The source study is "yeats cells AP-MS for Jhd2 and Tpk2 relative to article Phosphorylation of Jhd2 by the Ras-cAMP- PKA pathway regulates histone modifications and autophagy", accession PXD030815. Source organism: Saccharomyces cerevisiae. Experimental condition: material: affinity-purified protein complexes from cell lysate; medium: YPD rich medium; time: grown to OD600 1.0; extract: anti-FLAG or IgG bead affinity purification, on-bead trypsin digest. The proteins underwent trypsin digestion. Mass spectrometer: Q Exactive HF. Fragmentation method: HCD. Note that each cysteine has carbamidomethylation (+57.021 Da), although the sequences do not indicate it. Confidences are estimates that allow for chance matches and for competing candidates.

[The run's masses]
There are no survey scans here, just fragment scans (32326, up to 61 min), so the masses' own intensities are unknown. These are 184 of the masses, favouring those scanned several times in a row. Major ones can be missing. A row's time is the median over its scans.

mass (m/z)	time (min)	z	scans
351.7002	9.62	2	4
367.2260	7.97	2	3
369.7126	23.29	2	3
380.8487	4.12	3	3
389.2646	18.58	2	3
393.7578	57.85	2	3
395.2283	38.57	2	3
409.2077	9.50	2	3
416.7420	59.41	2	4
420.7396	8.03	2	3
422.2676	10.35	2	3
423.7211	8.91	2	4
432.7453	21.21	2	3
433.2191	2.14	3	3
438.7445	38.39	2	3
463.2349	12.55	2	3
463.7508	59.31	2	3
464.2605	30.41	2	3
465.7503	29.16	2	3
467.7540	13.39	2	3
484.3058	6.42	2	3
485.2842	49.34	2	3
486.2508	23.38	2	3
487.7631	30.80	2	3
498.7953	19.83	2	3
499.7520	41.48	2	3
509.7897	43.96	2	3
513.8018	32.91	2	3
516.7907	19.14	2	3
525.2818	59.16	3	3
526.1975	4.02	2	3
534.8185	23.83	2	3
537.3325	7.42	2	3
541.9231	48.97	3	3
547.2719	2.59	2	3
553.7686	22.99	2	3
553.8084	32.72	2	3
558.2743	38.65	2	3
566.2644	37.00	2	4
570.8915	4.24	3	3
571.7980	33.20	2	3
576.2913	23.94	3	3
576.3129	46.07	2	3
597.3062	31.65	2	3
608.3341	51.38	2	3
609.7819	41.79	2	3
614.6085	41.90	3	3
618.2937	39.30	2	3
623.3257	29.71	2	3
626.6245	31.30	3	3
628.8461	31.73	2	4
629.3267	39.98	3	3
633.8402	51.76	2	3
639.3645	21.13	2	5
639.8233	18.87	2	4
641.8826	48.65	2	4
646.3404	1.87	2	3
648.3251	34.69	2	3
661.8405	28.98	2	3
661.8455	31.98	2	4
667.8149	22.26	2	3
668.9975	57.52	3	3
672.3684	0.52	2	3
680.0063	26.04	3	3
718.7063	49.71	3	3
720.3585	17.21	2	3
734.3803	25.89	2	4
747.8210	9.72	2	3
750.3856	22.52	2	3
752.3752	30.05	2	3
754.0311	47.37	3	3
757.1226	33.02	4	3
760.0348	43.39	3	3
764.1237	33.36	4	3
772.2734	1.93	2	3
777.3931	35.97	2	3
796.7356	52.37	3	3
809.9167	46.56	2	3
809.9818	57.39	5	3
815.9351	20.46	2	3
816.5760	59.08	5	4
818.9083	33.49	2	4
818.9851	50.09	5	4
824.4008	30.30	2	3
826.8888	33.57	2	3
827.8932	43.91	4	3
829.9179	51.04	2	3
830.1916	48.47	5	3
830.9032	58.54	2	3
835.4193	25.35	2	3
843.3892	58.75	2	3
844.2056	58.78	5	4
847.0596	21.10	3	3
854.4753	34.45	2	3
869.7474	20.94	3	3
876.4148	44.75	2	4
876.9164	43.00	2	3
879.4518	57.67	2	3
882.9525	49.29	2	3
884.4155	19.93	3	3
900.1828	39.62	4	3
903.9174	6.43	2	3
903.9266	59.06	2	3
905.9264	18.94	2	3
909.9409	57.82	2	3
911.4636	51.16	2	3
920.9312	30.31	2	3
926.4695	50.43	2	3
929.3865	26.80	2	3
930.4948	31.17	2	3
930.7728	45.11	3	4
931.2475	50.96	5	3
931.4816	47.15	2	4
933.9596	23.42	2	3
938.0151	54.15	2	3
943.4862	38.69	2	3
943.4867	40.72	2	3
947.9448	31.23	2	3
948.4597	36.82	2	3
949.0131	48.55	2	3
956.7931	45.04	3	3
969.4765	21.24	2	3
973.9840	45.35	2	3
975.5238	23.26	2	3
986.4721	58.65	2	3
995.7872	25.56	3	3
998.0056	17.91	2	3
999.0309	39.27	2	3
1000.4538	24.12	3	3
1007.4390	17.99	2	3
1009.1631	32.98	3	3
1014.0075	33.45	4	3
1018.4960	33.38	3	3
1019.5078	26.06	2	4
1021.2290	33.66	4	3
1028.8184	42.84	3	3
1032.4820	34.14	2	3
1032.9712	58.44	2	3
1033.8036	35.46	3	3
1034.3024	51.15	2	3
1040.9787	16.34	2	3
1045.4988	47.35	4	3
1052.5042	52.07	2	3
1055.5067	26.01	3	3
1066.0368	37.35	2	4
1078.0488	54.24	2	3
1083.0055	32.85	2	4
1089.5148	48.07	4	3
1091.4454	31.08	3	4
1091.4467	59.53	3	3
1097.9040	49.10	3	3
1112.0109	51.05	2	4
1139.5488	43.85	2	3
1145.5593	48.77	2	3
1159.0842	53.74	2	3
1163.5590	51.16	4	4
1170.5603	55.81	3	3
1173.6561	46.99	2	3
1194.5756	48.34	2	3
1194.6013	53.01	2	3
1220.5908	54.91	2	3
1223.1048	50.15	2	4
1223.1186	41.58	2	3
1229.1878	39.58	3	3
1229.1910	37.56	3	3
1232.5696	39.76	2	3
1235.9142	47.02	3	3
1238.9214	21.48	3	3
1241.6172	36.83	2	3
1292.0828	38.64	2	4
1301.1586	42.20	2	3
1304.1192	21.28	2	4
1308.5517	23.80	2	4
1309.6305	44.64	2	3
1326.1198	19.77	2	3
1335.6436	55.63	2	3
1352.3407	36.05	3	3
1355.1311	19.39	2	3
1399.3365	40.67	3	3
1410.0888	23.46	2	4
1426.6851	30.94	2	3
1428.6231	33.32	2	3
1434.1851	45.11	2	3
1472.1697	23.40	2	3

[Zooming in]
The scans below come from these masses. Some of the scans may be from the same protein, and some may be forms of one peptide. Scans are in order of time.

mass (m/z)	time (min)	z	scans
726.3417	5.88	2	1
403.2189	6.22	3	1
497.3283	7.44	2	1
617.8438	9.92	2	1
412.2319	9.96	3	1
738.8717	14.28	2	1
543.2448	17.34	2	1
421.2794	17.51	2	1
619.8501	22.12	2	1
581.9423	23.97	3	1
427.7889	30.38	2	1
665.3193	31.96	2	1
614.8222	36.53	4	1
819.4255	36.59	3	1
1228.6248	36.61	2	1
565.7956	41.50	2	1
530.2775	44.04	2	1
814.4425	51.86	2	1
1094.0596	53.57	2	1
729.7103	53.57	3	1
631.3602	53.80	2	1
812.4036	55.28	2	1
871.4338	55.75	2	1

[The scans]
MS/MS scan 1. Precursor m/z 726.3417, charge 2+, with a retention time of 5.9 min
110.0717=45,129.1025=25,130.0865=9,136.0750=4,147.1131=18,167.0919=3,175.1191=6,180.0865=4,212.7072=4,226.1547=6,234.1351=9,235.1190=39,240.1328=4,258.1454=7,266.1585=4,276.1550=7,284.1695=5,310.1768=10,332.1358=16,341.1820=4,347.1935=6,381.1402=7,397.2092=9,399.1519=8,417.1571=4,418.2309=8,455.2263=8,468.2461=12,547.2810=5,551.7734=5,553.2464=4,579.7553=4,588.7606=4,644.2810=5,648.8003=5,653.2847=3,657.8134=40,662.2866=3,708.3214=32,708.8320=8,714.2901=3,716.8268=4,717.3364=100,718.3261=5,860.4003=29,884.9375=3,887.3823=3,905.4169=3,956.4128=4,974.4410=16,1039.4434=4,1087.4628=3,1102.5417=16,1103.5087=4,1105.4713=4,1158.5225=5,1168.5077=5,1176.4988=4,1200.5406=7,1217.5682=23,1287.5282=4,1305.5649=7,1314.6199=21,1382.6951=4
Fragment assignments: 147.1131 y1+, 276.1550 y2+, 347.1935 y3+, 418.2309 y4+, 547.2810 y5+, 860.4003 y8+, 974.4410 y9+, 1102.5417 y10+, 551.7734 y10++, 1217.5682 y11+, 1314.6199 y12+, 657.8134 y12++, 235.1190 b2+, 905.4169 b8+, 553.2464 b10++, 588.7606 b11++, 1305.5649 b12+, 653.2847 b12++, 129.1025 y1-H2O+, 130.0865 y1-NH3+, 258.1454 y2-H2O+, 1200.5406 y11-NH3+, 648.8003 y12-H2O++, 332.1358 b3-H2O+, 1158.5225 b11-H2O+, 579.7553 b11-H2O++, 644.2810 b12-H2O++, 717.3364 precursor-H2O++, 341.1820 internal-PDK, 455.2263 internal-PDKN, 110.0717 imm. H
Assignment: HPDKNPSEEAAEK
ID confidence: 99%
Source protein: Mitochondrial protein import protein MAS5 (YDJ1, P25491)

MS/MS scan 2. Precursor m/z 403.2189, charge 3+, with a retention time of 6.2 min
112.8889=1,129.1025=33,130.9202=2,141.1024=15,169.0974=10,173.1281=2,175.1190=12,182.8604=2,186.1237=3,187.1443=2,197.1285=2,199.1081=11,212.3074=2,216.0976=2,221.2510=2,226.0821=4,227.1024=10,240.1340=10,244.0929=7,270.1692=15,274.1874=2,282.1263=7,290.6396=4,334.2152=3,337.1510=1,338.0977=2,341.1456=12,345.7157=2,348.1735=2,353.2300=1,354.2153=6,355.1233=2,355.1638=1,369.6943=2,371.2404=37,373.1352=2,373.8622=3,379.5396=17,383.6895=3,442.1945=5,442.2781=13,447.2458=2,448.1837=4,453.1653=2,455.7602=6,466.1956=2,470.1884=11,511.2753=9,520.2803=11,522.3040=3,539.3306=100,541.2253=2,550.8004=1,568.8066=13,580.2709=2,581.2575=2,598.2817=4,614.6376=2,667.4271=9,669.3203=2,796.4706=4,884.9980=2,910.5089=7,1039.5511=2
Fragment assignments: 175.1190 y1+, 274.1874 y2+, 371.2404 y3+, 186.1237 y3++, 442.2781 y4+, 539.3306 y5+, 270.1692 y5++, 667.4271 y6+, 334.2152 y6++, 796.4706 y7+, 910.5089 y8+, 455.7602 y8++, 1039.5511 y9+, 520.2803 y9++, 568.8066 y10++, 379.5396 y10+++, 169.0974 b2+, 541.2253 b5+, 669.3203 b6+, 383.6895 b7++, 353.2300 y3-H2O+, 354.2153 y3-NH3+, 522.3040 y5-NH3+, 447.2458 y8-NH3++, 511.2753 y9-H2O++, 141.1024 a2+, 197.1285 internal-PV, 199.1081 internal-PE-CO, 216.0976 internal-EN-CO, 226.0821 internal-EN-H2O, 227.1024 internal-PE, 244.0929 internal-EN, 341.1456 internal-PEN, 355.1233 internal-ENE-H2O, 373.1352 internal-ENE, 470.1884 internal-PENE, 598.2817 internal-PENEK
Assignment: APENEKPAPVR
ID confidence: 99%
Source protein: Small ribosomal subunit protein uS19 (RPS15, Q01855)

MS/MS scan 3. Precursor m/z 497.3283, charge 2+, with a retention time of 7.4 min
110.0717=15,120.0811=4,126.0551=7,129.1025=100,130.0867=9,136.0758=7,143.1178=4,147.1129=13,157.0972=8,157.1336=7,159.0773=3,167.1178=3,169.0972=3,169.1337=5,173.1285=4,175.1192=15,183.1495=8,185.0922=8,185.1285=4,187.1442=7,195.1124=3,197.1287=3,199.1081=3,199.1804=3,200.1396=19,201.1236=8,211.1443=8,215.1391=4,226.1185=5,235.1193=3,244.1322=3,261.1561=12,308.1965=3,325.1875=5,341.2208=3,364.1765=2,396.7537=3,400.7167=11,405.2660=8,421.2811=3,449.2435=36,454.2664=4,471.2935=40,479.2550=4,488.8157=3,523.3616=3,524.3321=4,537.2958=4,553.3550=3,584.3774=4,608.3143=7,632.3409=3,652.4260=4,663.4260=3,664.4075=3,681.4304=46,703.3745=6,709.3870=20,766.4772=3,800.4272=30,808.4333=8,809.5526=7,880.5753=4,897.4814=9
Fragment assignments: 147.1129 y1+, 261.1561 y2+, 471.2935 y4+, 584.3774 y5+, 681.4304 y6+, 341.2208 y6++, 405.2660 y7++, 185.1285 b2+, 523.3616 b5+, 129.1025 y1-H2O+, 130.0867 y1-NH3+, 244.1322 y2-NH3+, 454.2664 y4-NH3+, 664.4075 y6-NH3+, 396.7537 y7-NH3++, 167.1178 b2-H2O+, 197.1287 b4-NH3++, 157.1336 a2+, 488.8157 precursor-NH3++, 308.1965 internal-PLP, 325.1875 internal-PIN, 421.2811 internal-PLPI
Assignment: IAKPLPINK
ID confidence: 99%
Source protein: Phenylalanine--tRNA ligase beta subunit (FRS1, P15624)

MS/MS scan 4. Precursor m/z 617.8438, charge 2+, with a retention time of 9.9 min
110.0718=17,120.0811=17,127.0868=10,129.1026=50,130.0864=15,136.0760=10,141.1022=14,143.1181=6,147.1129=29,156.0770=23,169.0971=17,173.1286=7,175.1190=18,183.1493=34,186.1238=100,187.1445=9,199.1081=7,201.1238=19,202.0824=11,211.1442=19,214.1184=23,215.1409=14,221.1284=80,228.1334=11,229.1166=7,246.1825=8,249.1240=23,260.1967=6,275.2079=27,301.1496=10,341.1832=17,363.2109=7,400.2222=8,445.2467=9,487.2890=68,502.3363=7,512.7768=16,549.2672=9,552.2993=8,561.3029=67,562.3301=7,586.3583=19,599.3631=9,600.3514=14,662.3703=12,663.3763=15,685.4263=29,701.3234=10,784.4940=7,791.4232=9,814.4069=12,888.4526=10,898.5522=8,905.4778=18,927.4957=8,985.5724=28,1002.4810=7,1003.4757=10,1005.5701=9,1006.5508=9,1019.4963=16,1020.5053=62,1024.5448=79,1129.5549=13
Fragment assignments: 147.1129 y1+, 701.3234 y6+, 814.4069 y7+, 927.4957 y8+, 1024.5448 y9+, 512.7768 y9++, 561.3029 y10++, 211.1442 b2+, 129.1026 y1-H2O+, 130.0864 y1-NH3+, 552.2993 y10-H2O++, 183.1493 a2+, 110.0718 imm. H
Assignment: LPPLINSEHSK
ID confidence: 99%
Source protein: Phenylalanine--tRNA ligase beta subunit (FRS1, P15624)

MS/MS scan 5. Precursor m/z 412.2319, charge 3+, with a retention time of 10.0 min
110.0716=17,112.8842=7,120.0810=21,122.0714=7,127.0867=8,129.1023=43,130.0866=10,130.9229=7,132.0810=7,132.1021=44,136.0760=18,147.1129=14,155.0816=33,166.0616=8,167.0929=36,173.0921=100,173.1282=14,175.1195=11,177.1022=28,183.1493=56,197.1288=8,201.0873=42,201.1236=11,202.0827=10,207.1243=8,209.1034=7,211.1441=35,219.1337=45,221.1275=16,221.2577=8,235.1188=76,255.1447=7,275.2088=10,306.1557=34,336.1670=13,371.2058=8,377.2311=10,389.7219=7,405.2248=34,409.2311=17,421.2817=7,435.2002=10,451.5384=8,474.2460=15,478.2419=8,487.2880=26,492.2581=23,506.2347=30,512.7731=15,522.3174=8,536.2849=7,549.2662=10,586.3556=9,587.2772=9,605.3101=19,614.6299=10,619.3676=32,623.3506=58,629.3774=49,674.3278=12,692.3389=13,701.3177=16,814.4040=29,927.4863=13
Same neutral mass as scan 4, at another charge and at about the same time. Shared peaks include scan 4's b2+, y1+, y6+, y7+, y8+ and y9++.
Fragment assignments: 147.1129 y1+, 371.2058 y3+, 587.2772 y5+, 701.3177 y6+, 814.4040 y7+, 927.4863 y8+, 512.7731 y9++, 211.1441 b2+, 421.2817 b4+, 129.1023 y1-H2O+, 130.0866 y1-NH3+, 177.1022 y3-H2O++, 183.1493 a2+, 110.0716 imm. H
Assignment: LPPLINSEHSK
ID confidence: 99%
Source protein: Phenylalanine--tRNA ligase beta subunit (FRS1, P15624)

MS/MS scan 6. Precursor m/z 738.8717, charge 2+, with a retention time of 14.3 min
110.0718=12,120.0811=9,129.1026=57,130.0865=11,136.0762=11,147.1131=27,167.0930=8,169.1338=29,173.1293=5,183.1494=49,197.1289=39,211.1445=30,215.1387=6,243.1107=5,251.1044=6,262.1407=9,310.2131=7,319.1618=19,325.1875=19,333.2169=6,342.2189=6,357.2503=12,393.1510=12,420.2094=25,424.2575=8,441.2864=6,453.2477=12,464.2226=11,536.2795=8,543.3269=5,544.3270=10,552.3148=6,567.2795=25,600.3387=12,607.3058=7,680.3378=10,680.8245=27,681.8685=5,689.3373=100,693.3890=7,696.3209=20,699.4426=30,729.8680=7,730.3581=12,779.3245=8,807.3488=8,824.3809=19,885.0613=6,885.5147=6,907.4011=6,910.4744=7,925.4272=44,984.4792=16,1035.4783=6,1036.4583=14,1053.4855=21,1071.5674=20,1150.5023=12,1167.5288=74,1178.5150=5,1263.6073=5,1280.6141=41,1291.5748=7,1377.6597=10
Fragment assignments: 147.1131 y1+, 262.1407 y2+, 319.1618 y3+, 420.2094 y4+, 567.2795 y5+, 696.3209 y6+, 824.3809 y7+, 925.4272 y8+, 1053.4855 y9+, 1167.5288 y10+, 1280.6141 y11+, 1377.6597 y12+, 689.3373 y12++, 197.1289 b2+, 310.2131 b3+, 424.2575 b4+, 552.3148 b5+, 129.1026 y1-H2O+, 130.0865 y1-NH3+, 807.3488 y7-NH3+, 1035.4783 y9-H2O+, 1036.4583 y9-NH3+, 1150.5023 y10-NH3+, 680.3378 y12-H2O++, 680.8245 y12-NH3++, 169.1338 a2+, 729.8680 precursor-H2O++, 730.3581 precursor-NH3++, 183.1494 internal-PL-CO, 211.1445 internal-PL, 243.1107 internal-NQ, 325.1875 internal-PLN, 453.2477 internal-PLNQ, 120.0811 imm. F
Assignment: VPLNQTQEFTGDK
ID confidence: 99%
Source protein: Phenylalanine--tRNA ligase beta subunit (FRS1, P15624)

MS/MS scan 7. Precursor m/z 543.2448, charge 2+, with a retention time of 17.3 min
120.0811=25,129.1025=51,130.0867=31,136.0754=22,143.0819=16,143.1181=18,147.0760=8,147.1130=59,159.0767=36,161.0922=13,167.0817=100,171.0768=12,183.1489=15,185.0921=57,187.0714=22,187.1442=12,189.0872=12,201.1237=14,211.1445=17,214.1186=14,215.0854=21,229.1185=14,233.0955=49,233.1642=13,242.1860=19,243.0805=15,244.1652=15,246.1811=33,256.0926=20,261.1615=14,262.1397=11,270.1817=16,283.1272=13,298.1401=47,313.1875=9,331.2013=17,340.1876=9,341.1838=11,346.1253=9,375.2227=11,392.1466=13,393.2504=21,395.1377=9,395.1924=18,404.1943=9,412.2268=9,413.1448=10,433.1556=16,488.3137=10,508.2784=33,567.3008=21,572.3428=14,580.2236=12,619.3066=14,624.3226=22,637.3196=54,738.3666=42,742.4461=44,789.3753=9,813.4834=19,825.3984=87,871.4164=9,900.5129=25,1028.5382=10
Fragment assignments: 147.1130 y1+, 246.1811 y2+, 393.2504 y3+, 508.2784 y4+, 637.3196 y5+, 738.3666 y6+, 825.3984 y7+, 129.1025 y1-H2O+, 130.0867 y1-NH3+, 619.3066 y5-H2O+, 404.1943 y7-H2O++, 243.0805 b2-H2O+, 233.0955 a2+, 346.1253 internal-TED, 392.1466 internal-EDF, 433.1556 internal-STED, 120.0811 imm. F
Assignment: EMSTEDFVK
ID confidence: 99%
Source protein: Small ribosomal subunit protein uS19 (RPS15, Q01855)

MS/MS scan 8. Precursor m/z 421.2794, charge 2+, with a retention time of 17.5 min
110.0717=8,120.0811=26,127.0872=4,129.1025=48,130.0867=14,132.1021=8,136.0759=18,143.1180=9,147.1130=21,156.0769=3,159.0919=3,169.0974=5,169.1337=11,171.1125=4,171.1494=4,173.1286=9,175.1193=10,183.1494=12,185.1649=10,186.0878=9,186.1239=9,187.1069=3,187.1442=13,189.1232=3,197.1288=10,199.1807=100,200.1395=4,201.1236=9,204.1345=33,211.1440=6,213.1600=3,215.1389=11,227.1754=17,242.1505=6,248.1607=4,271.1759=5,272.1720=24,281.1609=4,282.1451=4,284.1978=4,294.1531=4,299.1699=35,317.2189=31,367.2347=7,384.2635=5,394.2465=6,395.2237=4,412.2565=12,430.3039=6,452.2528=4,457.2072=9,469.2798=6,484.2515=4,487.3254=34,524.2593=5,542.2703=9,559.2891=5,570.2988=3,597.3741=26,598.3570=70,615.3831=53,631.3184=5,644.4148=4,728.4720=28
Fragment assignments: 147.1130 y1+, 204.1345 y2+, 317.2189 y3+, 430.3039 y4+, 487.3254 y5+, 615.3831 y6+, 728.4720 y7+, 227.1754 b2+, 412.2565 b4+, 129.1025 y1-H2O+, 130.0867 y1-NH3+, 186.1239 y2-H2O+, 187.1069 y2-NH3+, 598.3570 y6-NH3+, 394.2465 b4-H2O+, 199.1807 a2+, 384.2635 a4+, 143.1180 internal-GL-CO, 171.1125 internal-GL, 186.0878 internal-QG, 242.1505 internal-IQ, 284.1978 internal-GLL, 299.1699 internal-IQG
Assignment: IIQGLLGK
ID confidence: 99%
Source protein: Phenylalanine--tRNA ligase beta subunit (FRS1, P15624)

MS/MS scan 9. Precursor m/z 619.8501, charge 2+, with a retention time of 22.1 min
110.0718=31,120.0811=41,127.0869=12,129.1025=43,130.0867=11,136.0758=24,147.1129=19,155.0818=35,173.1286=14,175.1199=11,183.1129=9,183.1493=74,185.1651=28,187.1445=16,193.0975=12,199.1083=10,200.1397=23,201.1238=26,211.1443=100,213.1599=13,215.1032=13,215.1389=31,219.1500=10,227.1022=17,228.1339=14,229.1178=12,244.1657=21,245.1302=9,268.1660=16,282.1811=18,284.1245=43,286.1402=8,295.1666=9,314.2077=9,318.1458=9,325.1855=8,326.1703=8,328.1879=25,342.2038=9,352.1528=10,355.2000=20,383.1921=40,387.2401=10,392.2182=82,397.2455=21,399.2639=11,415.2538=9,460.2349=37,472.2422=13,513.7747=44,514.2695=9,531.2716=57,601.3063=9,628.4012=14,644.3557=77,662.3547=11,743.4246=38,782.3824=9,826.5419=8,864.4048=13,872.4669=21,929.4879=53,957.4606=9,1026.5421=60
Fragment assignments: 175.1199 y1+, 460.2349 y4+, 531.2716 y5+, 644.3557 y6+, 743.4246 y7+, 872.4669 y8+, 929.4879 y9+, 1026.5421 y10+, 513.7747 y10++, 213.1599 b2+, 185.1651 a2+, 282.1811 internal-IAP, 284.1245 internal-PGE, 286.1402 internal-GEV, 342.2038 internal-EVI, 383.1921 internal-VPGE
Assignment: IVPGEVIAPGMR
ID confidence: 99%
Source protein: Mitochondrial protein import protein MAS5 (YDJ1, P25491)

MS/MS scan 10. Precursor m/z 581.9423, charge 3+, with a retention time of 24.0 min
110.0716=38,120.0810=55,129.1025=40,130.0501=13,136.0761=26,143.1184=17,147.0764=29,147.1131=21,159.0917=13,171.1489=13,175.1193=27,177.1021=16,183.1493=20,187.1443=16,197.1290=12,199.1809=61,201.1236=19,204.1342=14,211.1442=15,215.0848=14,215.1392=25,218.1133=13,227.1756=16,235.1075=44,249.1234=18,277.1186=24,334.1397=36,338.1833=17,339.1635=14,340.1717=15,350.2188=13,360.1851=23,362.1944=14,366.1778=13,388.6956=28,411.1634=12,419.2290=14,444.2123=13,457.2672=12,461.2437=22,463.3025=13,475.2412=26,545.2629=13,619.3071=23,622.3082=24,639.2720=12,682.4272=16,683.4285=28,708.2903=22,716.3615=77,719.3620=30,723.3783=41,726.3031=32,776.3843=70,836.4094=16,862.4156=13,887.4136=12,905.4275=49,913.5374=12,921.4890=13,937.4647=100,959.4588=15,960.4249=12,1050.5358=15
Fragment assignments: 175.1193 y1+, 338.1833 y2+, 475.2412 y3+, 622.3082 y4+, 719.3620 y5+, 360.1851 y5++, 776.3843 y6+, 388.6956 y6++, 905.4275 y7+, 411.1634 b4+, 639.2720 b6+, 726.3031 b7+, 887.4136 y7-H2O+, 444.2123 y7-H2O++, 708.2903 b7-H2O+, 366.1778 internal-HDL, 110.0716 imm. H, 120.0810 imm. F, 136.0761 imm. Y
Assignment: GTHDLDSIEGPFHYR
ID confidence: 99%
Source protein: Phenylalanine--tRNA ligase beta subunit (FRS1, P15624)

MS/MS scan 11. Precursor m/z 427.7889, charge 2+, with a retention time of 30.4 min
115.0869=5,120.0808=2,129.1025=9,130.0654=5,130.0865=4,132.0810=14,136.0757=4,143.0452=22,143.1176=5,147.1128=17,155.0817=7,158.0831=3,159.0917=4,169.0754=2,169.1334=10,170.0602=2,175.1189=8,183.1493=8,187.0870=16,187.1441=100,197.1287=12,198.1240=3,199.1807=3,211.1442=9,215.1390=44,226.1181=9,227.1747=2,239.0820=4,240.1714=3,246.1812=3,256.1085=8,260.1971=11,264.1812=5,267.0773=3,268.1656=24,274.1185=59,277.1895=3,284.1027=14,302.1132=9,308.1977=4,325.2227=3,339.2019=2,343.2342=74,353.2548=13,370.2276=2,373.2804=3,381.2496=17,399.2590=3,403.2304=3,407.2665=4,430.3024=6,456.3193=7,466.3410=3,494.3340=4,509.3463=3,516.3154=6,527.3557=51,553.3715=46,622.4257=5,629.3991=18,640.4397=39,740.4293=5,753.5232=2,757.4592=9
Fragment assignments: 147.1128 y1+, 260.1971 y2+, 373.2804 y3+, 430.3024 y4+, 527.3557 y5+, 264.1812 y5++, 640.4397 y6+, 753.5232 y7+, 215.1390 b2+, 129.1025 y1-H2O+, 130.0865 y1-NH3+, 197.1287 b2-H2O+, 407.2665 b4-H2O+, 187.1441 a2+, 268.1656 internal-LPG, 381.2496 internal-LLPG
Assignment: TLLPGILK
ID confidence: 99%
Source protein: Phenylalanine--tRNA ligase beta subunit (FRS1, P15624)

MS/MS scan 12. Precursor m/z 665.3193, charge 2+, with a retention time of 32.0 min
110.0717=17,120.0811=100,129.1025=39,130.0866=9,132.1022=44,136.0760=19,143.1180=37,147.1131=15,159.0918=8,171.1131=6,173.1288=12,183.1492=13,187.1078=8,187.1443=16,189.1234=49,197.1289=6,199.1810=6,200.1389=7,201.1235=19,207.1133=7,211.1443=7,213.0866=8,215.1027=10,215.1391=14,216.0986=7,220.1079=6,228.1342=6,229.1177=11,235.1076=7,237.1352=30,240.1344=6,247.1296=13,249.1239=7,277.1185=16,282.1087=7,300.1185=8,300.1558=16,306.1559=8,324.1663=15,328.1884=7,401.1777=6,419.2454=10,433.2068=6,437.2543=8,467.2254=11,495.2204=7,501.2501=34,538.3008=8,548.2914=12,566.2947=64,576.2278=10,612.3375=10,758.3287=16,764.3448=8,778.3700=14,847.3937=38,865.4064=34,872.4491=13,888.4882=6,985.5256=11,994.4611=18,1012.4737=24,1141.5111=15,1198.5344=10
Fragment assignments: 132.1022 y1+, 189.1234 y2+, 764.3448 y7+, 237.1352 b2+, 324.1663 b3+, 437.2543 b4+, 566.2947 b5+, 778.3700 b7+, 865.4064 b8+, 433.2068 b8++, 1012.4737 b9+, 1141.5111 b10+, 1198.5344 b11+, 171.1131 y2-H2O+, 300.1558 y3-H2O+, 306.1559 b3-H2O+, 419.2454 b4-H2O+, 847.3937 b8-H2O+, 994.4611 b9-H2O+, 538.3008 a5+, 173.1288 internal-SI-CO, 201.1235 internal-SI, 207.1133 internal-SF-CO, 213.0866 internal-PD, 235.1076 internal-SF, 249.1239 internal-FE-CO, 277.1185 internal-FE, 282.1087 internal-PDS-H2O, 300.1185 internal-PDS, 467.2254 internal-HSIE, 576.2278 internal-PDSFE, 110.0717 imm. H, 120.0811 imm. F
Assignment: VHSIEPDSFEGL
ID confidence: 99%
Source protein: Protein phosphatase 1 regulatory subunit SDS22 (SDS22, P36047)

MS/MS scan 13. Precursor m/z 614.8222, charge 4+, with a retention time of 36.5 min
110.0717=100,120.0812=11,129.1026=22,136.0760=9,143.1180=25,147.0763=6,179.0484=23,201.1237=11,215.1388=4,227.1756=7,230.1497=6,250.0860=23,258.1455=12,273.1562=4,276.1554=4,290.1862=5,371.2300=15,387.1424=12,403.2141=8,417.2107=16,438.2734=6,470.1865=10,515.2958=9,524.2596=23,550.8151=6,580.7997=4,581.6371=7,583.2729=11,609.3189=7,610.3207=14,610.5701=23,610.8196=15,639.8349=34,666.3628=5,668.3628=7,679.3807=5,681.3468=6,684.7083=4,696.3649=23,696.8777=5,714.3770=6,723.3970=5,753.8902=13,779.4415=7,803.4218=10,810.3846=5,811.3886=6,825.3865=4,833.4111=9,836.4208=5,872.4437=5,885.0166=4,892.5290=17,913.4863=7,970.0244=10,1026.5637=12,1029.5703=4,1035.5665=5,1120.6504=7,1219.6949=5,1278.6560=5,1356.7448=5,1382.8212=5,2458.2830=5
Fragment assignments: 179.0484 y1+, 250.0860 y2+, 387.1424 y3+, 825.3865 y7+, 1278.6560 y11+, 639.8349 y11++, 696.3649 y12++, 753.8902 y13++, 803.4218 y14++, 581.6371 y15+++, 714.3770 b6+, 1035.5665 b18++, 470.1865 b4-H2O+, 583.2729 b5-H2O+, 833.4111 b7-H2O+, 417.2107 b7-H2O++, 524.2596 b9-H2O++, 580.7997 b10-H2O++, 913.4863 b16-H2O++, 970.0244 b17-H2O++, 1026.5637 b18-H2O++, 610.3207 precursor-H2O++++, 610.5701 precursor-NH3++++, 201.1237 internal-VT, 227.1756 internal-IL, 110.0717 imm. H, 610.8196 precursor-NH3++++ isotope
Assignment: EDKDILHVDIPVTRPDILHAC
ID confidence: 90%
Source protein: Phenylalanine--tRNA ligase beta subunit (FRS1, P15624)

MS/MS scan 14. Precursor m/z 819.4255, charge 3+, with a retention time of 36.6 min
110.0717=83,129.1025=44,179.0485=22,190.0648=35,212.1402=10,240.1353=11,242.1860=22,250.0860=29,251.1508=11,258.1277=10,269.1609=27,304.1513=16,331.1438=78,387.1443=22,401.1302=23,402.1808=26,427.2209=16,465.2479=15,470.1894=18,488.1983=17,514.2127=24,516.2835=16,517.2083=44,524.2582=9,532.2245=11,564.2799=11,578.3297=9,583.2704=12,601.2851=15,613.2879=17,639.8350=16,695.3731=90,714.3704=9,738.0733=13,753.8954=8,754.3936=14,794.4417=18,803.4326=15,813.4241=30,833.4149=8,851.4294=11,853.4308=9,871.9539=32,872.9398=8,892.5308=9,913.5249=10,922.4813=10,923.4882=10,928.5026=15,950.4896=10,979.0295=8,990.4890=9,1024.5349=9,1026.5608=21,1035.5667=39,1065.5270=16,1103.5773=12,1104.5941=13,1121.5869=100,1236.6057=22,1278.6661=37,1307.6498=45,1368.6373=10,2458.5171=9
The same neutral mass as scan 13, in a different charge state and at about the same time. Shared peaks include that scan's b18++, y1+, y2+, y3+, y11+, y11++, y13++ and y14++.
Fragment assignments: 179.0485 y1+, 250.0860 y2+, 387.1443 y3+, 1278.6661 y11+, 639.8350 y11++, 753.8954 y13++, 803.4326 y14++, 871.9539 y15++, 928.5026 y16++, 695.3731 y18+++, 738.0733 y19+++, 488.1983 b4+, 601.2851 b5+, 714.3704 b6+, 851.4294 b7+, 950.4896 b8+, 1065.5270 b9+, 922.4813 b16++, 979.0295 b17++, 1035.5667 b18++, 470.1894 b4-H2O+, 583.2704 b5-H2O+, 833.4149 b7-H2O+, 524.2582 b9-H2O++, 1026.5608 b18-H2O++, 813.4241 precursor-H2O+++, 465.2479 internal-LHVD, 110.0717 imm. H, 754.3936 y13++ isotope
Assignment: EDKDILHVDIPVTRPDILHAC
ID confidence: 99%
Source protein: Phenylalanine--tRNA ligase beta subunit (FRS1, P15624)

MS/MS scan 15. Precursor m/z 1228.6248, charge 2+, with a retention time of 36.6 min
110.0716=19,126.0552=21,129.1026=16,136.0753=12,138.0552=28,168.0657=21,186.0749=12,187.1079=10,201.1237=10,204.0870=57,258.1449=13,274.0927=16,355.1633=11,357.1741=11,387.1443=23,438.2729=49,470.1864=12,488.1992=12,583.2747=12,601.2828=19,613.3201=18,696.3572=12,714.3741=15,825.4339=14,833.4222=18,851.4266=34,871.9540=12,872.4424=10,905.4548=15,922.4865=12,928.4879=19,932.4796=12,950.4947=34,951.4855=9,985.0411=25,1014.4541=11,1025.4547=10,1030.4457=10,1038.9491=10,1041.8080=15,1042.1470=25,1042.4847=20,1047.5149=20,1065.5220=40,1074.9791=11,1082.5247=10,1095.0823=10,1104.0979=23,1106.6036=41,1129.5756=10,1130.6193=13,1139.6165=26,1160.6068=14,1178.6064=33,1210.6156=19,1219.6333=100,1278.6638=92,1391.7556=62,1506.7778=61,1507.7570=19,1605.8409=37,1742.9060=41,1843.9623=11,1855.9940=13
The same neutral mass as scan 14, at another charge and at about the same time. Shared peaks include scan 14's b7+, b8+, b9+, b16++, y3+, y11+, y15++ and y16++.
Fragment assignments: 387.1443 y3+, 613.3201 y5+, 1278.6638 y11+, 1391.7556 y12+, 1506.7778 y13+, 1605.8409 y14+, 1742.9060 y15+, 871.9540 y15++, 1855.9940 y16+, 928.4879 y16++, 985.0411 y17++, 1106.6036 y19++, 488.1992 b4+, 601.2828 b5+, 714.3741 b6+, 851.4266 b7+, 950.4947 b8+, 1065.5220 b9+, 1178.6064 b10+, 1843.9623 b16+, 922.4865 b16++, 1104.0979 b19++, 1139.6165 b20++, 355.1633 b3-H2O+, 470.1864 b4-H2O+, 583.2747 b5-H2O+, 696.3572 b6-H2O+, 833.4222 b7-H2O+, 932.4796 b8-H2O+, 1047.5149 b9-H2O+, 1160.6068 b10-H2O+, 1095.0823 b19-H2O++, 1130.6193 b20-H2O++, 1219.6333 precursor-H2O++, 201.1237 internal-VT, 110.0716 imm. H
Assignment: EDKDILHVDIPVTRPDILHAC
ID confidence: 90%
Source protein: Phenylalanine--tRNA ligase beta subunit (FRS1, P15624)

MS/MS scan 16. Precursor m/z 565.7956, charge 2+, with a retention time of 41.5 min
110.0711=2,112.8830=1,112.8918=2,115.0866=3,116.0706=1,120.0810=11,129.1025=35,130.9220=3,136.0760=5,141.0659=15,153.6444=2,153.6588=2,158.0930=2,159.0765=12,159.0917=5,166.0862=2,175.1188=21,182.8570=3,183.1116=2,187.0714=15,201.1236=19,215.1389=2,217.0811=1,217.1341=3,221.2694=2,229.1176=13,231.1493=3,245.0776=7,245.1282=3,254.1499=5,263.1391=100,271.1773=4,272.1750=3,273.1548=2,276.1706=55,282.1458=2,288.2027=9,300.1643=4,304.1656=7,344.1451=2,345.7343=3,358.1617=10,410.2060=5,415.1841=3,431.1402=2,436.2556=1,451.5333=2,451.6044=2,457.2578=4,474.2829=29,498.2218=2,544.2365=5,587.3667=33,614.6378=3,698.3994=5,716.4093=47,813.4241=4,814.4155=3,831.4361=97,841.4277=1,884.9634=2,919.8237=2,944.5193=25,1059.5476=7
Fragment assignments: 175.1188 y1+, 288.2027 y2+, 474.2829 y3+, 587.3667 y4+, 716.4093 y5+, 831.4361 y6+, 944.5193 y7+, 1059.5476 y8+, 187.0714 b2+, 415.1841 b4+, 158.0930 y1-NH3+, 271.1773 y2-NH3+, 457.2578 y3-NH3+, 698.3994 y5-H2O+, 813.4241 y6-H2O+, 814.4155 y6-NH3+, 282.1458 b3-H2O+, 159.0765 a2+, 201.1236 internal-DI-CO, 217.0811 internal-DE-CO, 229.1176 internal-DI, 245.0776 internal-DE, 344.1451 internal-DID, 358.1617 internal-IDE, 544.2365 internal-DELW, 159.0917 imm. W
Assignment: ADIDELWLR
ID confidence: 99%
Source protein: Eukaryotic translation initiation factor 4E (CDC33, P07260)

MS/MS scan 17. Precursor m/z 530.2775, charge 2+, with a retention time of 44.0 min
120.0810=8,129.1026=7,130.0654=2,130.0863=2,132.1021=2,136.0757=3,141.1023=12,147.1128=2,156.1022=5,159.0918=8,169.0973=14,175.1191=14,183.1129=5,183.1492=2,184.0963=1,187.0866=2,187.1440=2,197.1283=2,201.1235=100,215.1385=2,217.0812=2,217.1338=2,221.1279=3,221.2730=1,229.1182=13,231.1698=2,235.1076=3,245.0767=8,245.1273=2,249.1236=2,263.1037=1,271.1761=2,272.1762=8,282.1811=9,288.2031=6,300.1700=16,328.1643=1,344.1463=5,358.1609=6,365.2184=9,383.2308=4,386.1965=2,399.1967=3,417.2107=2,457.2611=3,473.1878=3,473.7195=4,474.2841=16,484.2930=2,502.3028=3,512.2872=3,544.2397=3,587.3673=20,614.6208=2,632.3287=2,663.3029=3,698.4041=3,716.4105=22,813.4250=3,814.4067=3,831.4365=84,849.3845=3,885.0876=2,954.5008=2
Relative to scan 16, the neutral mass is about 71.04 Da lighter. The peaks in common include that scan's y1+, y2+, y3+, y4+, y5+ and y6+. Moved by the same mass: that scan's b4+ to 344.1463 (b3+ here).
Fragment assignments: 175.1191 y1+, 288.2031 y2+, 474.2841 y3+, 587.3673 y4+, 716.4105 y5+, 831.4365 y6+, 229.1182 b2+, 344.1463 b3+, 473.1878 b4+, 271.1761 y2-NH3+, 457.2611 y3-NH3+, 698.4041 y5-H2O+, 813.4250 y6-H2O+, 814.4067 y6-NH3+, 201.1235 a2+, 217.0812 internal-DE-CO, 245.0767 internal-DE, 272.1762 internal-LW-CO, 300.1700 internal-LW, 358.1609 internal-IDE, 544.2397 internal-DELW, 159.0918 imm. W
Assignment: DIDELWLR
ID confidence: 99%
Source protein: Eukaryotic translation initiation factor 4E (CDC33, P07260)

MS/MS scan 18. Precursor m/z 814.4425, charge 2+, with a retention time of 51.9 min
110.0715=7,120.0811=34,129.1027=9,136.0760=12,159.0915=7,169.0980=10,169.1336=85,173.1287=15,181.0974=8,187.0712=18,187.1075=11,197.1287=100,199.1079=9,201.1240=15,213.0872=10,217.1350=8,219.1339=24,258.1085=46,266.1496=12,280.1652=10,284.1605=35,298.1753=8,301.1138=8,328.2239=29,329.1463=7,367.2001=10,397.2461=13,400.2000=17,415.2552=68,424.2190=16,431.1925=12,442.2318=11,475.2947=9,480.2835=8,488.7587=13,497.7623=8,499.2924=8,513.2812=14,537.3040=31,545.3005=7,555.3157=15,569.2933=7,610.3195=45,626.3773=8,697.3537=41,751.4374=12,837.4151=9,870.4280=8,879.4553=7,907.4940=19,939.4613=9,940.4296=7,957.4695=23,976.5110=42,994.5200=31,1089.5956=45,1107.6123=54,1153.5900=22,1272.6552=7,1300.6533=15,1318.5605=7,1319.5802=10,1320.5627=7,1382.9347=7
Fragment assignments: 328.2239 y3+, 475.2947 y4+, 400.2000 b3+, 513.2812 b4+, 626.3773 b5+, 870.4280 b7+, 957.4695 b8+, 1153.5900 b10+, 1300.6533 b11+, 939.4613 b8-H2O+, 110.0715 imm. H, 120.0811 imm. F, 136.0760 imm. Y
Assignment: YVHIIEDSPVFPVI
ID confidence: 99%
Source protein: Phenylalanine--tRNA ligase beta subunit (FRS1, P15624)

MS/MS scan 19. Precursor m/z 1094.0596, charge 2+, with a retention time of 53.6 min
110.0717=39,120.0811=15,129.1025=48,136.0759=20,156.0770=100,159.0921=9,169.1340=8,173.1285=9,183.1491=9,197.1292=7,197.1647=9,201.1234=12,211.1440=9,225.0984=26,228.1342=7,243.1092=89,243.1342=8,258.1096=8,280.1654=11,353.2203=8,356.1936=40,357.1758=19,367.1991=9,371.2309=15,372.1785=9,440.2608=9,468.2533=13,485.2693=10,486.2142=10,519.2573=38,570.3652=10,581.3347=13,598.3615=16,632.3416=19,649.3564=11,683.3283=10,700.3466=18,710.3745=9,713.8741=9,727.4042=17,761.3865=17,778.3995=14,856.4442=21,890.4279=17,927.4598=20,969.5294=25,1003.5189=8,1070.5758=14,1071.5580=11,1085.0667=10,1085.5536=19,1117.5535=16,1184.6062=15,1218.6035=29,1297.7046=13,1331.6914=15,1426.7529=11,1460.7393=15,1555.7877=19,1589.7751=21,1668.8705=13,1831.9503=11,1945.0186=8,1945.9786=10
Fragment assignments: 156.0770 y1+, 243.1092 y2+, 356.1936 y3+, 519.2573 y4+, 632.3416 y5+, 761.3865 y6+, 890.4279 y7+, 1003.5189 y8+, 1117.5535 y9+, 1218.6035 y10+, 1331.6914 y11+, 1460.7393 y12+, 1589.7751 y13+, 371.2309 b3+, 485.2693 b4+, 598.3615 b5+, 727.4042 b6+, 856.4442 b7+, 969.5294 b8+, 1070.5758 b9+, 1297.7046 b11+, 649.3564 b11++, 1426.7529 b12+, 713.8741 b12++, 1555.7877 b13+, 778.3995 b13++, 1668.8705 b14+, 1831.9503 b15+, 1945.0186 b16+, 225.0984 y2-H2O+, 353.2203 b3-H2O+, 581.3347 b5-NH3+, 710.3745 b6-NH3+, 570.3652 a5+, 1085.0667 precursor-H2O++, 1085.5536 precursor-NH3++, 173.1285 internal-LS-CO, 201.1234 internal-LS, 228.1342 internal-NL, 243.1342 internal-IE, 357.1758 internal-IEN, 372.1785 internal-LEE, 110.0717 imm. H, 136.0759 imm. Y
Assignment: KIENLEELTNLEELYLSH
ID confidence: 99%
Source protein: Protein phosphatase 1 regulatory subunit SDS22 (SDS22, P36047)

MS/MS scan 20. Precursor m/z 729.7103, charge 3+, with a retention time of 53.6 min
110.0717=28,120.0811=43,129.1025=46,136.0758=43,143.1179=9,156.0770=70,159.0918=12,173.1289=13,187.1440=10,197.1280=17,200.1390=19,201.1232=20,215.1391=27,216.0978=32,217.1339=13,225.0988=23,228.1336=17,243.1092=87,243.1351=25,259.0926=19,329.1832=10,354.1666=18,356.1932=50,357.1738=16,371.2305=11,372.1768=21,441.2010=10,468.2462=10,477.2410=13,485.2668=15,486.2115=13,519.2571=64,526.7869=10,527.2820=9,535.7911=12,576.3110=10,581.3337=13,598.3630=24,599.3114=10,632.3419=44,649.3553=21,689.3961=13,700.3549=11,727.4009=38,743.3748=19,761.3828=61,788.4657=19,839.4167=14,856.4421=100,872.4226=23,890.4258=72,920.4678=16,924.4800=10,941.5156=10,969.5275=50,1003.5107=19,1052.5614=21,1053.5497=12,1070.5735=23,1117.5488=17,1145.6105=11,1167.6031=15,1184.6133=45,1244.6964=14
The same neutral mass as scan 19, at another charge and at about the same time. Recurring here: scan 19's y2+, y3+, y4+, y5+, y6+, y7+, y8+ and y9+.
Fragment assignments: 156.0770 y1+, 243.1092 y2+, 356.1932 y3+, 519.2571 y4+, 632.3419 y5+, 761.3828 y6+, 890.4258 y7+, 1003.5107 y8+, 1117.5488 y9+, 371.2305 b3+, 727.4009 b6+, 856.4421 b7+, 969.5275 b8+, 1070.5735 b9+, 535.7911 b9++, 1184.6133 b10+, 649.3553 b11++, 225.0988 y2-H2O+, 743.3748 y6-H2O+, 872.4226 y7-H2O+, 468.2462 b4-NH3+, 581.3337 b5-NH3+, 839.4167 b7-NH3+, 1052.5614 b9-H2O+, 1053.5497 b9-NH3+, 526.7869 b9-H2O++, 527.2820 b9-NH3++, 173.1289 internal-LS-CO, 187.1440 internal-LT-CO, 197.1280 internal-LT-H2O, 200.1390 internal-NL-CO, 201.1232 internal-LS, 215.1391 internal-LT, 216.0978 internal-TN, 228.1336 internal-NL, 243.1351 internal-IE, 259.0926 internal-EE, 329.1832 internal-LTN, 354.1666 internal-LEE-H2O, 372.1768 internal-LEE, 110.0717 imm. H, 136.0758 imm. Y
Assignment: KIENLEELTNLEELYLSH
ID confidence: 99%
Source protein: Protein phosphatase 1 regulatory subunit SDS22 (SDS22, P36047)

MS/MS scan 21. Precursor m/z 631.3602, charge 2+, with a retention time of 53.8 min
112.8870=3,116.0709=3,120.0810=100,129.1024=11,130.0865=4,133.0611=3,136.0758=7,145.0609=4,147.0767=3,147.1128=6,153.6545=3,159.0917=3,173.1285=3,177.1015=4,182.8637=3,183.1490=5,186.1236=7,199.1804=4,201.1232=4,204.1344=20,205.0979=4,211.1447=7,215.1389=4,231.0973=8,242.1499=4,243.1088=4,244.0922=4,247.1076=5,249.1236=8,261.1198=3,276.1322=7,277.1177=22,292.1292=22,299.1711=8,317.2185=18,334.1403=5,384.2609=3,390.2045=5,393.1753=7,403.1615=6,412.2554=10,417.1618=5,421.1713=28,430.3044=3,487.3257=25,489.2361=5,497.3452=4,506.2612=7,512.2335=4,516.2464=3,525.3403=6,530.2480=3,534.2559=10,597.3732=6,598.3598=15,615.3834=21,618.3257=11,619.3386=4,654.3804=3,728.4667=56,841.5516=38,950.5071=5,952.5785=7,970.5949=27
Relative to scan 8, the neutral mass is about 420.16 Da heavier. Recurring here: that scan's y1+, y2+, y3+, y4+, y5+, y6+ and y7+.
Fragment assignments: 147.1128 y1+, 204.1344 y2+, 317.2185 y3+, 430.3044 y4+, 487.3257 y5+, 615.3834 y6+, 728.4667 y7+, 841.5516 y8+, 970.5949 y9+, 145.0609 b2+, 292.1292 b3+, 421.1713 b4+, 534.2559 b5+, 129.1024 y1-H2O+, 130.0865 y1-NH3+, 186.1236 y2-H2O+, 598.3598 y6-NH3+, 952.5785 y9-H2O+, 403.1615 b4-H2O+, 516.2464 b5-H2O+, 393.1753 a4+, 506.2612 a5+, 177.1015 internal-GF-CO, 205.0979 internal-GF, 242.1499 internal-IQ, 249.1236 internal-FE-CO, 277.1177 internal-FE, 299.1711 internal-IQG, 334.1403 internal-GFE, 390.2045 internal-FEI, 412.2554 internal-IIQG, 120.0810 imm. F
Assignment: SGFEIIQGLLGK
ID confidence: 99%
Source protein: Phenylalanine--tRNA ligase beta subunit (FRS1, P15624)

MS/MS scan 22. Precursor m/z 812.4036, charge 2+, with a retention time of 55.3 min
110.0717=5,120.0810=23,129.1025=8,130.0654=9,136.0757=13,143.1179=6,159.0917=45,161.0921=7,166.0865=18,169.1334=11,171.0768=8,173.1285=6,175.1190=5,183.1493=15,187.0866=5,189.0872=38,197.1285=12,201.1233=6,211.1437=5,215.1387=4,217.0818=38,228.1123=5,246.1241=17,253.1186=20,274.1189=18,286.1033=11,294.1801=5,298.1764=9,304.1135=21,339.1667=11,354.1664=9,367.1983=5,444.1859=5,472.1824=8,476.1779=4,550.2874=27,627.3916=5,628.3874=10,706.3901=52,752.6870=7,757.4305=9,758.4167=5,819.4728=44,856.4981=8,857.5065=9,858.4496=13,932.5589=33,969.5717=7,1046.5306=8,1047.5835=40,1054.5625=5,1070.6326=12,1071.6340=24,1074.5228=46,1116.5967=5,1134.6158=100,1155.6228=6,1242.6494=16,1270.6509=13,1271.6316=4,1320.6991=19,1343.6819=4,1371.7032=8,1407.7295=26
Fragment assignments: 166.0865 y1+, 253.1186 y2+, 354.1664 y3+, 550.2874 y5+, 706.3901 y6+, 819.4728 y7+, 932.5589 y8+, 1047.5835 y9+, 1134.6158 y10+, 1320.6991 y11+, 1407.7295 y12+, 217.0818 b2+, 304.1135 b3+, 1074.5228 b9+, 1270.6509 b11+, 1371.7032 b12+, 1116.5967 y10-H2O+, 286.1033 b3-H2O+, 472.1824 b4-H2O+, 189.0872 a2+, 1046.5306 a9+, 1242.6494 a11+, 169.1334 internal-PV-CO, 173.1285 internal-VT-CO, 197.1285 internal-PV, 201.1233 internal-VT, 246.1241 internal-SW-CO, 274.1189 internal-SW, 298.1764 internal-PVT, 476.1779 internal-SWSD, 120.0810 imm. F, 159.0917 imm. W
Assignment: SESWSDLLRPVTSF
ID confidence: 99%
Source protein: Eukaryotic translation initiation factor 4E (CDC33, P07260)

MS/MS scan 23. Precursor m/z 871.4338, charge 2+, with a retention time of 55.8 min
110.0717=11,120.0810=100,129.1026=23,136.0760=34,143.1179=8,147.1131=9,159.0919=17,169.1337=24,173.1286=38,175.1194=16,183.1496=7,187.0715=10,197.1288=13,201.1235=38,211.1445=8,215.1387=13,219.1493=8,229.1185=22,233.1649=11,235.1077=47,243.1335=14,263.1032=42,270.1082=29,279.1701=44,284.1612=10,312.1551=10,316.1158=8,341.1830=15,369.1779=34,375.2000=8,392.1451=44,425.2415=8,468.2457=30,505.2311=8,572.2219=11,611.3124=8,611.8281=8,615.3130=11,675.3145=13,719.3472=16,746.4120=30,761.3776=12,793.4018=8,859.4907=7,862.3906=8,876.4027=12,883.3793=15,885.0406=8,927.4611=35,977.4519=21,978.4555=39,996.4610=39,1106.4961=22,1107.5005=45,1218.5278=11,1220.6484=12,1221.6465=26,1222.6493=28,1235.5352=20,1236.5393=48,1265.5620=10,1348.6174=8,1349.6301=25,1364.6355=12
Fragment assignments: 279.1701 y2+, 746.4120 y7+, 859.4907 y8+, 187.0715 b2+, 883.3793 b9+, 996.4610 b10+, 1265.5620 b13+, 1364.6355 b14+, 978.4555 b10-H2O+, 270.1082 internal-PGD, 312.1551 internal-PDV, 316.1158 internal-EAD, 369.1779 internal-PGDV, 425.2415 internal-PDVI, 468.2457 internal-PGDVV, 615.3130 internal-PGDVVF, 120.0810 imm. F
Assignment: GEADQAPDVIPGDVVFI
ID confidence: 85%
Source protein: Mitochondrial protein import protein MAS5 (YDJ1, P25491)

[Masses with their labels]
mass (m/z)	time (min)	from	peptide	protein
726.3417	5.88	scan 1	HPDKNPSEEAAEK	YDJ1
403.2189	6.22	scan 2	APENEKPAPVR	RPS15
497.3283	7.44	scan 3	IAKPLPINK	FRS1
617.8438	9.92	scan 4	LPPLINSEHSK	FRS1
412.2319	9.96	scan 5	LPPLINSEHSK	FRS1
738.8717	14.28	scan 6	VPLNQTQEFTGDK	FRS1
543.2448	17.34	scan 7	EMSTEDFVK	RPS15
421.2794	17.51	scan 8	IIQGLLGK	FRS1
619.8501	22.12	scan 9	IVPGEVIAPGMR	YDJ1
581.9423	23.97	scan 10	GTHDLDSIEGPFHYR	FRS1
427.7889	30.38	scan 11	TLLPGILK	FRS1
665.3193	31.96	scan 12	VHSIEPDSFEGL	SDS22
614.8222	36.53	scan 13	EDKDILHVDIPVTRPDILHAC	FRS1
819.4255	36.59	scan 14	EDKDILHVDIPVTRPDILHAC	FRS1
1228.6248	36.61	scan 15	EDKDILHVDIPVTRPDILHAC	FRS1
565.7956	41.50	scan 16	ADIDELWLR	CDC33
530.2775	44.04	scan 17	DIDELWLR	CDC33
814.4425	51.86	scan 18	YVHIIEDSPVFPVI	FRS1
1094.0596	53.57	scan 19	KIENLEELTNLEELYLSH	SDS22
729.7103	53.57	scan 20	KIENLEELTNLEELYLSH	SDS22
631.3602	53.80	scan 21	SGFEIIQGLLGK	FRS1
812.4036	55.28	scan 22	SESWSDLLRPVTSF	CDC33
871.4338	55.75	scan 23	GEADQAPDVIPGDVVFI	YDJ1

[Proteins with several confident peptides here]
- Scans 1, 9 and 23: 3 peptides of Mitochondrial protein import protein MAS5 (YDJ1, P25491). These scans cover residues 34-46, 234-250 and 297-308 of its 409 residues.
- Scans 2 and 7: 2 peptides of Small ribosomal subunit protein uS19 (RPS15, Q01855). These scans cover residues 27-35 and 67-77 of its 142 residues.
- Scans 3, 4, 5, 6, 8, 10, 11, 13, 14, 15, 18 and 21: 9 peptides of Phenylalanine--tRNA ligase beta subunit (FRS1, P15624). These scans cover residues 146-160, 170-182, 199-212, 222-232, 333-353, 380-388, 446-453 and 499-510 of its 595 residues.
- Scans 12, 19 and 20: 2 peptides of Protein phosphatase 1 regulatory subunit SDS22 (SDS22, P36047). These scans cover residues 169-180 and 217-234 of its 338 residues.
- Scans 16, 17 and 22: 3 peptides of Eukaryotic translation initiation factor 4E (CDC33, P07260). These scans cover residues 55-68 and 124-132 of its 213 residues.